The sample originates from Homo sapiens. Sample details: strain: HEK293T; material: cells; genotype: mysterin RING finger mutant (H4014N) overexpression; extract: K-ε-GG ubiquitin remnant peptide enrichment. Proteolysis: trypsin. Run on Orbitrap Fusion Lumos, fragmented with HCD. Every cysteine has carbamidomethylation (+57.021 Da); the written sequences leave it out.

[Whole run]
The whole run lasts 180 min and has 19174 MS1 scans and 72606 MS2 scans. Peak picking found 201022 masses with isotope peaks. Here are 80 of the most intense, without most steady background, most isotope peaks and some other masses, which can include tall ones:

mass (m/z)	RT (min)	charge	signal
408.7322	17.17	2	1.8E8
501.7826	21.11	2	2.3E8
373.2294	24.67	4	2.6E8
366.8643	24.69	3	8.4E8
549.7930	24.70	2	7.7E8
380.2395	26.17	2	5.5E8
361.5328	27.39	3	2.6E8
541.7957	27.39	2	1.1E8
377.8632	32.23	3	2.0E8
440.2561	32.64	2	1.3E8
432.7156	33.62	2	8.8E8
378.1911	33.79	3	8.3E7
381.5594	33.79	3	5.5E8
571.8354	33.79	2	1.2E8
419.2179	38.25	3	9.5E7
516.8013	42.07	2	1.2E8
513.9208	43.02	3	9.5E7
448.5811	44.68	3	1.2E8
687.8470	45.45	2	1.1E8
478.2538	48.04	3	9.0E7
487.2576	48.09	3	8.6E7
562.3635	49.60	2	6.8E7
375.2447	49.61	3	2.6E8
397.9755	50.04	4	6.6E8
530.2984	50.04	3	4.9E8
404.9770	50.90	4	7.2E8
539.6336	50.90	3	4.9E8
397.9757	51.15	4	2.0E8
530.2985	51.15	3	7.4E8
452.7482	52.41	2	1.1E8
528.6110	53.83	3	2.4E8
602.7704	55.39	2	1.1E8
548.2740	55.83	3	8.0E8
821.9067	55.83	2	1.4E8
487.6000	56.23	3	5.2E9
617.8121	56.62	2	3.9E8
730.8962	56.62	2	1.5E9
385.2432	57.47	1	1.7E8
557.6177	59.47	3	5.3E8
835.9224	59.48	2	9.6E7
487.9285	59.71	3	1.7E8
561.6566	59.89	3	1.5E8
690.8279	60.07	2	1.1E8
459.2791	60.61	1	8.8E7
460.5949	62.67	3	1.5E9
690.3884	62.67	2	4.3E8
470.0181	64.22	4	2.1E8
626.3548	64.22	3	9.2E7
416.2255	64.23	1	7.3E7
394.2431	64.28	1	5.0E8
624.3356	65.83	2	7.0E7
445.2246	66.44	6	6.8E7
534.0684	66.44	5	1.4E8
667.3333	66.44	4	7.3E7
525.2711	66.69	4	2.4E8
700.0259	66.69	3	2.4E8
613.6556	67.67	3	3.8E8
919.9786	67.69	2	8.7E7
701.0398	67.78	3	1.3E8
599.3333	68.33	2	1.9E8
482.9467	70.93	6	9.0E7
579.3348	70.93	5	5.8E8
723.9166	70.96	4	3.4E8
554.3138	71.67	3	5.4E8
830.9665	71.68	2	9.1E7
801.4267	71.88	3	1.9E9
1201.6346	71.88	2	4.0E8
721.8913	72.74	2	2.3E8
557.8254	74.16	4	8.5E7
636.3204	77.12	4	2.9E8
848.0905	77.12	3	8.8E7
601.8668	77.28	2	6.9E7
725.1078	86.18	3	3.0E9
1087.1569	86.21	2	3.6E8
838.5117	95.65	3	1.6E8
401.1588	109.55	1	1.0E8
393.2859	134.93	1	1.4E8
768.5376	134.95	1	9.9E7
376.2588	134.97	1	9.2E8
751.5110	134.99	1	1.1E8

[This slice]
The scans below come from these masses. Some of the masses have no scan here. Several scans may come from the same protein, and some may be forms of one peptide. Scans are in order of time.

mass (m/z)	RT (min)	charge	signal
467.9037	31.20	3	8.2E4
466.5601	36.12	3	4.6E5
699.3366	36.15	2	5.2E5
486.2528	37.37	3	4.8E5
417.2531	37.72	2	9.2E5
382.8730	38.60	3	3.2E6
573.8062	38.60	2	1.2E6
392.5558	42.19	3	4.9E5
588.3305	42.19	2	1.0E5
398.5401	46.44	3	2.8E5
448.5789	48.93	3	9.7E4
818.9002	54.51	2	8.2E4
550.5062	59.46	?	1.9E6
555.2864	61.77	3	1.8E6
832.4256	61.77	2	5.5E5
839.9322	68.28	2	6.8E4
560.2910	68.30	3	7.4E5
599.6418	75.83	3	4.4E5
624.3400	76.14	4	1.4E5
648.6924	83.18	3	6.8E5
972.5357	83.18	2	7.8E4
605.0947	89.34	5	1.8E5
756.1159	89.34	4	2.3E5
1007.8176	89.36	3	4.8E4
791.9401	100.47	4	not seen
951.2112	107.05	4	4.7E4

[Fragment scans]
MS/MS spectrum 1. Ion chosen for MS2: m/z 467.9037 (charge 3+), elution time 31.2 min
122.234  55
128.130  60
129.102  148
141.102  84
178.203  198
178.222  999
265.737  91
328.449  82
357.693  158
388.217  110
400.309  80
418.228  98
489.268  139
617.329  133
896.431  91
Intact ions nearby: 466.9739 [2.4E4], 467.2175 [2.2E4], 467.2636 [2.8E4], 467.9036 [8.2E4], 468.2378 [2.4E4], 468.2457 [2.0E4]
Identified fragments:
m/z 388.217: y4
m/z 489.268: y5
m/z 617.329: y7
m/z 357.693: y8++
m/z 129.102: y1-H2O
Candidate: AK[GG]GSETPGATPGSK
Confidence: 0.90
Competing matches: -

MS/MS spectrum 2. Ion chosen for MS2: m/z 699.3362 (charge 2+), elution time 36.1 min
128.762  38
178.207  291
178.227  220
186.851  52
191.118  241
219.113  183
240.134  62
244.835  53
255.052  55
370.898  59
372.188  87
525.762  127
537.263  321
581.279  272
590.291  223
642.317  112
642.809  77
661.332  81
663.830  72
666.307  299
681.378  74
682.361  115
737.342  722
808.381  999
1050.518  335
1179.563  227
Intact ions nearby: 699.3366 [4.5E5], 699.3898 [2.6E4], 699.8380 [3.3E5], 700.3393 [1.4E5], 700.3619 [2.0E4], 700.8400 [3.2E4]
Identified fragments:
m/z 537.263: y5
m/z 666.307: y6
m/z 737.342: y7
m/z 808.381: y8
m/z 1050.518: y9
m/z 525.762: y9++
m/z 1179.563: y10
m/z 219.113: b2
m/z 590.291: b4
m/z 661.332: b5
m/z 581.279: y10-H2O++
m/z 191.118: a2
m/z 372.188: int(EK[GG])
Candidate: AFEK[GG]AAESTSSR
Confidence: 0.99
Competing matches: -

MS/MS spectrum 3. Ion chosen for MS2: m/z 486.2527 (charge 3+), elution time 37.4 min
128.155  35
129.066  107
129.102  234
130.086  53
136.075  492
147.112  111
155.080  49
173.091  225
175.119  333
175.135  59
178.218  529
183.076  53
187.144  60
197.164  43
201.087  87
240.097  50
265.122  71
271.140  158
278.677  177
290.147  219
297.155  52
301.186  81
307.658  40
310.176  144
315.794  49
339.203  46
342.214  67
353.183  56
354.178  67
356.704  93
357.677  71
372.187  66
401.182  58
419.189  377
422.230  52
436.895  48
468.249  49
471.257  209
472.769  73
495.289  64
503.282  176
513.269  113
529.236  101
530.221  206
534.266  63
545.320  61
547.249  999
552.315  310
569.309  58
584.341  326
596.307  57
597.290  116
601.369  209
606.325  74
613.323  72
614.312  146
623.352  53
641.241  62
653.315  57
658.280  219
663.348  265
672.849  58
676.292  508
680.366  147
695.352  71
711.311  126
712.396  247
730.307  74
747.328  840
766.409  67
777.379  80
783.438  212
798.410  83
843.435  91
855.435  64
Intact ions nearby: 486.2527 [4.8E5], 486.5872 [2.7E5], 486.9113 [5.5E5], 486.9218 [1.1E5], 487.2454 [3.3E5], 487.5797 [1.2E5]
Identified fragments:
m/z 147.112: y1
m/z 310.176: y2
m/z 552.315: y3
m/z 680.366: y4
m/z 843.435: y5
m/z 422.230: y5++
m/z 614.312: b5
m/z 307.658: b5++
m/z 777.379: b6
m/z 129.102: y1-H2O
m/z 130.086: y1-NH3
m/z 663.348: y4-NH3
m/z 339.203: b3-H2O
m/z 468.249: b4-H2O
m/z 596.307: b5-H2O
m/z 597.290: b5-NH3
m/z 136.075: Y immonium
Candidate: KLDEQYQK[GG]YK
Confidence: 0.99
Competing matches: -

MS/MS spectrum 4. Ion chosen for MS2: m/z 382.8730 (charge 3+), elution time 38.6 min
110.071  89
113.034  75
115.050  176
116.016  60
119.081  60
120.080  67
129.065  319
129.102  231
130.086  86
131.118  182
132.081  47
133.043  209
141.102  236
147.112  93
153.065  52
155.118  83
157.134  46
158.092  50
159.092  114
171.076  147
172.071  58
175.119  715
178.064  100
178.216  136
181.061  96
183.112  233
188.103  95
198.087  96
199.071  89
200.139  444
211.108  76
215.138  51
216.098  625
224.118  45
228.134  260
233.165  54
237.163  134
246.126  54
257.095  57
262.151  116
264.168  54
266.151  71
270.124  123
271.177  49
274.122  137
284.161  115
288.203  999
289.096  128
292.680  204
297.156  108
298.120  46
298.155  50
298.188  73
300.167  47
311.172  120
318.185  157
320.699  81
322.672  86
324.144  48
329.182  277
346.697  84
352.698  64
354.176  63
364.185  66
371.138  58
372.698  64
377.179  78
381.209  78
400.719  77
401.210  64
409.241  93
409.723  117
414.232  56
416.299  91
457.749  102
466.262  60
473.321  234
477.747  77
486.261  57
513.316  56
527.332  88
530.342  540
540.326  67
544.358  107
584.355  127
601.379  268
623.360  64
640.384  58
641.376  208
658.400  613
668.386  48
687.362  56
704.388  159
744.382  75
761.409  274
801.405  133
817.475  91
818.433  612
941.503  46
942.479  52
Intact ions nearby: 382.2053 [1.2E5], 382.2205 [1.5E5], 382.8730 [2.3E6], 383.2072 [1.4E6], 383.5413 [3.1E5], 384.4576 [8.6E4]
Identified fragments:
m/z 175.119: y1
m/z 288.203: y2
m/z 530.342: y3
m/z 658.400: y4
m/z 818.433: y5
m/z 409.723: y5++
m/z 466.262: y6++
m/z 216.098: b2
m/z 329.182: b3
m/z 158.092: y1-NH3
m/z 271.177: y2-NH3
m/z 513.316: y3-NH3
m/z 641.376: y4-NH3
m/z 801.405: y5-NH3
m/z 401.210: y5-NH3++
m/z 457.749: y6-NH3++
m/z 198.087: b2-H2O
m/z 199.071: b2-NH3
m/z 311.172: b3-H2O
m/z 477.747: b7-H2O++
m/z 188.103: a2
m/z 133.043: C(cam) immonium
Candidate: TNLCQK[GG]IR
Confidence: 0.99
Competing matches: -

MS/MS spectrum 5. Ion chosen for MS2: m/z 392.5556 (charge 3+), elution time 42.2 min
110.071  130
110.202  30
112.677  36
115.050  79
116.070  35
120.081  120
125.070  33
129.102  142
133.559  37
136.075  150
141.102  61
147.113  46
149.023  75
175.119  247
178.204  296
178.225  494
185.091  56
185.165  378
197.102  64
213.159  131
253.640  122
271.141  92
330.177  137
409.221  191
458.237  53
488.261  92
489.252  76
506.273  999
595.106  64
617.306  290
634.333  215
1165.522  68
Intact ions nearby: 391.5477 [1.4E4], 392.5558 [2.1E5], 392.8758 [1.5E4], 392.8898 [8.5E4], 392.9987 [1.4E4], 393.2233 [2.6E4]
Identified fragments:
m/z 175.119: y1
m/z 409.221: y3
m/z 506.273: y4
m/z 253.640: y4++
m/z 634.333: y5
m/z 213.159: b2
m/z 488.261: y4-H2O
m/z 489.252: y4-NH3
m/z 617.306: y5-NH3
m/z 185.165: a2
m/z 185.091: int(PS)
m/z 330.177: int(SK[GG])
m/z 458.237: int(SK[GG]Q)
m/z 120.081: F immonium
Candidate: VLSK[GG]QPSFR
Confidence: 0.99
Competing matches: -

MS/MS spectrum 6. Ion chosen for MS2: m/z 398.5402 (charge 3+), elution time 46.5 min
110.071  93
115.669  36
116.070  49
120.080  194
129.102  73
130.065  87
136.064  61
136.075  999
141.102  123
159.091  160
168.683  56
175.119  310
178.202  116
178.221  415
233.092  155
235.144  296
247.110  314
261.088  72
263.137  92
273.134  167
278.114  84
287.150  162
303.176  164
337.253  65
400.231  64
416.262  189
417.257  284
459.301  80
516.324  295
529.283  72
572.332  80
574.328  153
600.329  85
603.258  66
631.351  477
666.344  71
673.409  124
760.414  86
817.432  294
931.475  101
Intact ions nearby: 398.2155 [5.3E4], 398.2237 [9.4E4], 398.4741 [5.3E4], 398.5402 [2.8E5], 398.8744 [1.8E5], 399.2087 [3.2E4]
Identified fragments:
m/z 175.119: y1
m/z 417.257: y2
m/z 516.324: y3
m/z 631.351: y4
m/z 817.432: y5
m/z 931.475: y6
m/z 263.137: b2
m/z 400.231: y2-NH3
m/z 235.144: a2
m/z 278.114: int(YN)
m/z 136.075: Y immonium
m/z 159.091: W immonium
Candidate: VYNWDVK[GG]R
Confidence: 0.99
Competing matches: -

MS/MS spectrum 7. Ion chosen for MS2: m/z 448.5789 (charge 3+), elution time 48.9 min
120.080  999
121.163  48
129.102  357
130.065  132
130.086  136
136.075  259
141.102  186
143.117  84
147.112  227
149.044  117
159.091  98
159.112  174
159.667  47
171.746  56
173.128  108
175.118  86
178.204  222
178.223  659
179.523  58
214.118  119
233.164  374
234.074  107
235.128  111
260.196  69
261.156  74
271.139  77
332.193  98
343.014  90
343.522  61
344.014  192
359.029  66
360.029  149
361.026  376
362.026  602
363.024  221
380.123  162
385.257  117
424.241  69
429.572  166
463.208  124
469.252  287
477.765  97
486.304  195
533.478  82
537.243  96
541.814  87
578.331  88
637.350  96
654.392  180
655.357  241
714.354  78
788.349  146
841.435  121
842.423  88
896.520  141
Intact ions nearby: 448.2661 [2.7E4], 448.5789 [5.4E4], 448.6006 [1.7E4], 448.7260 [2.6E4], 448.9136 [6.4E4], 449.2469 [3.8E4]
Identified fragments:
m/z 147.112: y1
m/z 332.193: y3
m/z 469.252: y4
m/z 235.128: y4++
m/z 655.357: y6
m/z 841.435: y7
m/z 477.765: y8++
m/z 129.102: y1-H2O
m/z 130.086: y1-NH3
m/z 637.350: y6-H2O
m/z 120.080: F immonium
m/z 159.091: W immonium
Candidate: FK[GG]LWSVHGQK
Confidence: 0.99
Competing matches: -

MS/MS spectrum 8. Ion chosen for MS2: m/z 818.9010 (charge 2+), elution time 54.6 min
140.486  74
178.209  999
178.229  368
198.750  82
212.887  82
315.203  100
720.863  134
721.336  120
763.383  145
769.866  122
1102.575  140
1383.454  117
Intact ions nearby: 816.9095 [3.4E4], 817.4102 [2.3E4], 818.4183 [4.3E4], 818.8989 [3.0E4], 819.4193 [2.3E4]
Identified fragments:
m/z 763.383: y6
m/z 1102.575: y8
Candidate: FCLNPK[GG]TNLCQK
Confidence: 0.60
Competing matches: -

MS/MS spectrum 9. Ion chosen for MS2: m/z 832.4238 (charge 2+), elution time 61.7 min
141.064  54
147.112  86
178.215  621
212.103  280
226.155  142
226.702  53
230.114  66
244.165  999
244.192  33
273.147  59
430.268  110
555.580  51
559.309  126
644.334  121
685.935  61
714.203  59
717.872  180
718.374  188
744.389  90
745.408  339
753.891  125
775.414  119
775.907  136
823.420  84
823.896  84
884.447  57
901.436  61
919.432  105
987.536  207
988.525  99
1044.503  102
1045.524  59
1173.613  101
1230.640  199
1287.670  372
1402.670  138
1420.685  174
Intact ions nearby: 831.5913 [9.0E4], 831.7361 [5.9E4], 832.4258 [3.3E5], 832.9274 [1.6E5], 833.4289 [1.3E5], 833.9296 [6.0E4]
Identified fragments:
m/z 147.112: y1
m/z 244.165: y2
m/z 430.268: y4
m/z 559.309: y5
m/z 745.408: y7
m/z 987.536: y8
m/z 1173.613: y9
m/z 1230.640: y10
m/z 1287.670: y11
m/z 644.334: y11++
m/z 717.872: y12++
m/z 230.114: b3
m/z 919.432: b8
m/z 1420.685: b13
m/z 226.155: y2-H2O
m/z 744.389: y13-H2O++
m/z 141.064: b2-H2O
m/z 212.103: b3-H2O
m/z 901.436: b8-H2O
m/z 1402.670: b13-H2O
m/z 823.420: p-H2O++
m/z 718.374: y12++ isotope
Candidate: GTAFGGWK[GG]SVESVPK
Confidence: 0.99
Competing matches: -

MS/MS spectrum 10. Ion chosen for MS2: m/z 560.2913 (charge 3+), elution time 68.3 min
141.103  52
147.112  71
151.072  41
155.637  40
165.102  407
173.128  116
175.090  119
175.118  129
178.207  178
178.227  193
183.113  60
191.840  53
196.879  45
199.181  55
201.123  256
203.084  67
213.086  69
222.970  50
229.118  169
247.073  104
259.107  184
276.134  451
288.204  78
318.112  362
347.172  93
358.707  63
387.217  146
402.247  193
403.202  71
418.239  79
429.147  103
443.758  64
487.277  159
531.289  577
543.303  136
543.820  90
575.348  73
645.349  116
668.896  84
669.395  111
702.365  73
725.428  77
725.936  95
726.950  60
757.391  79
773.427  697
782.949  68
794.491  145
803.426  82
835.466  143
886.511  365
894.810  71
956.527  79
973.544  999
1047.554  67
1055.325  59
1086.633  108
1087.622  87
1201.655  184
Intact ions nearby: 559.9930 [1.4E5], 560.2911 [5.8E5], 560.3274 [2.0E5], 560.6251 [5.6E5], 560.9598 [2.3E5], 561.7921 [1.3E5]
Identified fragments:
m/z 175.118: y1
m/z 288.204: y2
m/z 402.247: y3
m/z 531.289: y4
m/z 773.427: y5
m/z 387.217: y5++
m/z 886.511: y6
m/z 443.758: y6++
m/z 973.544: y7
m/z 487.277: y7++
m/z 1086.633: y8
m/z 543.820: y8++
m/z 1201.655: y9
m/z 702.365: y11++
m/z 276.134: b2
m/z 347.172: b3
m/z 956.527: y7-NH3
m/z 757.391: y12-H2O++
m/z 259.107: b2-NH3
m/z 173.128: int(IS-CO)
m/z 175.090: int(AM-CO)
m/z 183.113: int(IS-H2O)
m/z 201.123: int(IS)
m/z 203.084: int(AM)
m/z 229.118: int(DI)
m/z 247.073: int(MD)
m/z 318.112: int(AMD)
Candidate: FQAMDISLK[GG]ENLR
Confidence: 0.99
Competing matches: -

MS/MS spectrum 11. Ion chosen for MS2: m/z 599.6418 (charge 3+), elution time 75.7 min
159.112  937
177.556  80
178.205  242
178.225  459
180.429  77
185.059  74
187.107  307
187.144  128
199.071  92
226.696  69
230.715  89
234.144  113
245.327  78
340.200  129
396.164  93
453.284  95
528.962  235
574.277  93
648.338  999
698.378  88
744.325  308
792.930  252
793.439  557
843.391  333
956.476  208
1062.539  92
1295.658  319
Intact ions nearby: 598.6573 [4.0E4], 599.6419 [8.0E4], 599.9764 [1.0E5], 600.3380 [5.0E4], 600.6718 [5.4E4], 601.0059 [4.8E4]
Identified fragments:
m/z 234.144: y2
m/z 744.325: y6
m/z 843.391: y7
m/z 956.476: y8
m/z 1295.658: y10
m/z 648.338: y10++
m/z 187.107: b2
m/z 159.112: a2
m/z 340.200: int(PK[GG])
m/z 453.284: int(PK[GG]L)
Candidate: SVESVPK[GG]LVSEYMSK
Confidence: 0.90
Competing matches: -

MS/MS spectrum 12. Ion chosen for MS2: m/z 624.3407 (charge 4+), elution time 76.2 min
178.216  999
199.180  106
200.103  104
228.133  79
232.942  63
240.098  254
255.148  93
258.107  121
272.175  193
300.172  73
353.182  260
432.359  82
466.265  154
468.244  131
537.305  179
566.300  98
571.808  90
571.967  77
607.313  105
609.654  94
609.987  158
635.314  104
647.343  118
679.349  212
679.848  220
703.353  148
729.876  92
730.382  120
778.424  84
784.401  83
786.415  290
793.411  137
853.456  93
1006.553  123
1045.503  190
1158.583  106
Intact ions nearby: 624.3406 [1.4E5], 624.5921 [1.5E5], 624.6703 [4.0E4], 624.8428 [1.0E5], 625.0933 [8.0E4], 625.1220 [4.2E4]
Identified fragments:
m/z 566.300: y4
m/z 703.353: y5
m/z 1045.503: y8
m/z 1158.583: y9
m/z 679.349: y11++
m/z 609.654: y14+++
m/z 647.343: y15+++
m/z 258.107: b2
m/z 635.314: y10-NH3++
m/z 784.401: y13-NH3++
m/z 240.098: b2-H2O
m/z 353.182: b3-H2O
m/z 466.265: b4-H2O
m/z 537.305: b5-H2O
m/z 1006.553: b8-H2O
m/z 609.987: y14+++ isotope
m/z 679.848: y11++ isotope
Candidate: EQLLALK[GG]NLAQLNDIHQQYK
Confidence: 0.90
Competing matches: -

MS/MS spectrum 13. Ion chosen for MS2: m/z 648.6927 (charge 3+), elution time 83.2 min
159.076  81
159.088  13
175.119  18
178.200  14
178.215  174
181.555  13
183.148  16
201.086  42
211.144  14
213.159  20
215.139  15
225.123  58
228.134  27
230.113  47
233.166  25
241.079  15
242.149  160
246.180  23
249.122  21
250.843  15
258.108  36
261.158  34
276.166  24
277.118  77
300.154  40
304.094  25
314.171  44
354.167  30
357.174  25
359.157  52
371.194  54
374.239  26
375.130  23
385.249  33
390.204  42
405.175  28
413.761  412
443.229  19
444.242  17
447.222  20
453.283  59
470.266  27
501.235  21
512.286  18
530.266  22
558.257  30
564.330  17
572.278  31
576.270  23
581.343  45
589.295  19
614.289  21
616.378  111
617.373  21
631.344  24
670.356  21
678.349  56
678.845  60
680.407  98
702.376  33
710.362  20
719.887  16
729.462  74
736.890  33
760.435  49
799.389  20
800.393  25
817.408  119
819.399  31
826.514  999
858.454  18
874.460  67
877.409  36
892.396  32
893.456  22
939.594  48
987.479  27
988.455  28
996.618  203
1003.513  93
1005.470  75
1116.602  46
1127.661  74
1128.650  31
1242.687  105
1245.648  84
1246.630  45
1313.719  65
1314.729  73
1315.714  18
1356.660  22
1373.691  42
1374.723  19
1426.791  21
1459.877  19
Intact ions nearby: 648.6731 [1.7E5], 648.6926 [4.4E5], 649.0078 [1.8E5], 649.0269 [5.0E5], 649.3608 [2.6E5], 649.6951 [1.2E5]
Identified fragments:
m/z 246.180: y2
m/z 374.239: y3
m/z 616.378: y4
m/z 729.462: y5
m/z 826.514: y6
m/z 413.761: y6++
m/z 939.594: y7
m/z 996.618: y8
m/z 1127.661: y9
m/z 564.330: y9++
m/z 1242.687: y10
m/z 1313.719: y11
m/z 242.149: b2
m/z 371.194: b3
m/z 631.344: b5
m/z 702.376: b6
m/z 817.408: b7
m/z 1005.470: b9
m/z 225.123: b2-NH3
m/z 354.167: b3-NH3
m/z 501.235: b4-NH3
m/z 799.389: b7-H2O
m/z 183.148: int(LP-CO)
m/z 211.144: int(LP)
m/z 228.134: int(QV)
m/z 230.113: int(QE-CO)
m/z 233.166: int(FL-CO)
m/z 249.122: int(EF-CO)
m/z 258.108: int(QE)
m/z 261.158: int(FL)
m/z 277.118: int(EF)
m/z 300.154: int(LAD)
m/z 304.094: int(DMG)
m/z 375.130: int(ADMG)
m/z 390.204: int(EFL)
m/z 405.175: int(QEF)
m/z 447.222: int(FLAD)
m/z 453.283: int(PLK[GG])
m/z 581.343: int(PLK[GG]Q)
m/z 680.407: int(PLK[GG]QV)
m/z 1314.729: y11 isotope
Candidate: LQEFLADMGLPLK[GG]QVK
Confidence: 0.95
Competing matches: -

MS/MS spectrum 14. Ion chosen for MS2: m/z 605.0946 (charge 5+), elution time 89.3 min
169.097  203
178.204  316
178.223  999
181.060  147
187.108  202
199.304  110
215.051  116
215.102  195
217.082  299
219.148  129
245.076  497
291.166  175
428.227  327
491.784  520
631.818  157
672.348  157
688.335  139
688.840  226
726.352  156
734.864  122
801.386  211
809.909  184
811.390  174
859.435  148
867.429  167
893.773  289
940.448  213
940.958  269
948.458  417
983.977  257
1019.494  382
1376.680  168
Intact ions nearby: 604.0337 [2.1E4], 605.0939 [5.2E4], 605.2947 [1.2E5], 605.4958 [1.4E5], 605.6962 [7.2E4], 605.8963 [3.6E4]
Identified fragments:
m/z 291.166: y3
m/z 428.227: y4
m/z 672.348: y6
m/z 801.386: y7
m/z 948.458: y8
m/z 1019.494: y9
m/z 688.335: y11++
m/z 940.448: y15++
m/z 983.977: y16++
m/z 811.390: y20+++
m/z 215.102: b2
m/z 187.108: a2
m/z 688.840: y11++ isotope
m/z 940.958: y15++ isotope
Candidate: VDEFVTHNLSFDEINK[GG]AFELMHSGK
Confidence: 0.90
Competing matches: -

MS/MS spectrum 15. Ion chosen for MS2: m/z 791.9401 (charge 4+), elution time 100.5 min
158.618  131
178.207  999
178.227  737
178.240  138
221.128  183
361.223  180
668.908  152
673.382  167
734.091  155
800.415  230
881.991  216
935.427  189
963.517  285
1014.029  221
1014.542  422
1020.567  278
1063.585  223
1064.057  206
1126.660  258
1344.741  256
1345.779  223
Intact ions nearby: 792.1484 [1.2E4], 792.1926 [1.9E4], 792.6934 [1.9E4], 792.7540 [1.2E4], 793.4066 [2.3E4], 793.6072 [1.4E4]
Identified fragments:
m/z 1020.567: y7
m/z 1344.741: y10
m/z 963.517: y15++
m/z 1126.660: b10
Candidate: KLTPELTPFVLFTGFEPVQVQQYIK[GG]K
Confidence: 0.45
Competing matches: KLTPELTPFVLFTGFEPVQVQQYIKK[GG] [0.10]
The fragments leave the site open.

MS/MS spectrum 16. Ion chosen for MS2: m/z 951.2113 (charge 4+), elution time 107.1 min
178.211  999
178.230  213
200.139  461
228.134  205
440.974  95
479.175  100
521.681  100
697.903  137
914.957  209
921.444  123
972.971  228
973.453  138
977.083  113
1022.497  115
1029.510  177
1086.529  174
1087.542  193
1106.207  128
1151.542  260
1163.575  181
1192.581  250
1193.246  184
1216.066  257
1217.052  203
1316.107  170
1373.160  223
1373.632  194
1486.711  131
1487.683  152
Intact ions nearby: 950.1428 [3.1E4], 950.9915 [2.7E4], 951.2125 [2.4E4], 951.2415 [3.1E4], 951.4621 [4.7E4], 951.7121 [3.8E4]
Identified fragments:
m/z 921.444: y8
m/z 1022.497: y9
m/z 914.957: y15++
m/z 1086.529: y18++
m/z 1373.160: y23++
m/z 1486.711: y25++
m/z 228.134: b2
m/z 1151.542: y10-H2O
m/z 200.139: a2
Candidate: NLSTATK[GG]NLDSLEEDLDFLRDQFTTTEVNMAR
Confidence: 0.60
Competing matches: -

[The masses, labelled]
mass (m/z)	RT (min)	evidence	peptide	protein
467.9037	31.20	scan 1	AK[GG]GSETPGATPGSK	SF3B1
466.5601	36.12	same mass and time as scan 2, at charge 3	AFEK[GG]AAESTSSR	CDC45
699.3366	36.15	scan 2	AFEK[GG]AAESTSSR	CDC45
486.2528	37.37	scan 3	KLDEQYQK[GG]YK	VBP1
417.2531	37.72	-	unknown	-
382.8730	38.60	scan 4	TNLCQK[GG]IR	ADH5
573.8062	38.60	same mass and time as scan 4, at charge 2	TNLCQK[GG]IR	ADH5
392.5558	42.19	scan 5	VLSK[GG]QPSFR	PAXIP1
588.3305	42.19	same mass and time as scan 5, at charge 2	VLSK[GG]QPSFR	PAXIP1
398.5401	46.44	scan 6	VYNWDVK[GG]R	VBP1
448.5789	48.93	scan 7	FK[GG]LWSVHGQK	CDC45
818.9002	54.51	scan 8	FCLNPK[GG]TNLCQK (uncertain)	ADH5, if the peptide is right
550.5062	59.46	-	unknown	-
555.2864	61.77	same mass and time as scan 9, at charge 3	GTAFGGWK[GG]SVESVPK	ADH5
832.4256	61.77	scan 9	GTAFGGWK[GG]SVESVPK	ADH5
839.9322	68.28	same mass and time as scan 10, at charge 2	FQAMDISLK[GG]ENLR	CDC45
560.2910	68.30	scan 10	FQAMDISLK[GG]ENLR	CDC45
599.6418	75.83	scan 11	SVESVPK[GG]LVSEYMSK	ADH5
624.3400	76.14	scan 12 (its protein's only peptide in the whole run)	EQLLALK[GG]NLAQLNDIHQQYK	CCDC134 (rests on one peptide)
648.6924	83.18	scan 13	LQEFLADMGLPLK[GG]QVK	CDC45
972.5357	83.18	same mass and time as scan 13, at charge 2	LQEFLADMGLPLK[GG]QVK	CDC45
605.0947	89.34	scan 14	VDEFVTHNLSFDEINK[GG]AFELMHSGK	ADH5
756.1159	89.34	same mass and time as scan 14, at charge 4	VDEFVTHNLSFDEINK[GG]AFELMHSGK	ADH5
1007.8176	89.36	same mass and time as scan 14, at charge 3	VDEFVTHNLSFDEINK[GG]AFELMHSGK	ADH5
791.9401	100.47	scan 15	KLTPELTPFVLFTGFEPVQVQQYIK[GG]K (only a guess)	PAXIP1, if the peptide is right
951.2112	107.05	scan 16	NLSTATK[GG]NLDSLEEDLDFLRDQFTTTEVNMAR (uncertain)	VBP1, if the peptide is right

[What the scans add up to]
- Scans 2, 7, 10 and 13: 4 peptides of Cell division control protein 45 homolog (CDC45, O75419). These scans cover residues 300-309, 311-326, 329-341 and 525-536 of its 566 residues.
- Scans 3 and 6: 2 peptides of Prefoldin subunit 3 (VBP1, P61758). These scans cover residues 52-61 and 179-186 of its 197 residues. Scan 16 may belong here too.
- Scans 4, 9, 11 and 14: 4 peptides of Alcohol dehydrogenase class-3 (ADH5, P11766). These scans cover residues 108-115, 316-338 and 342-366 of its 374 residues. Scan 8 may belong here too.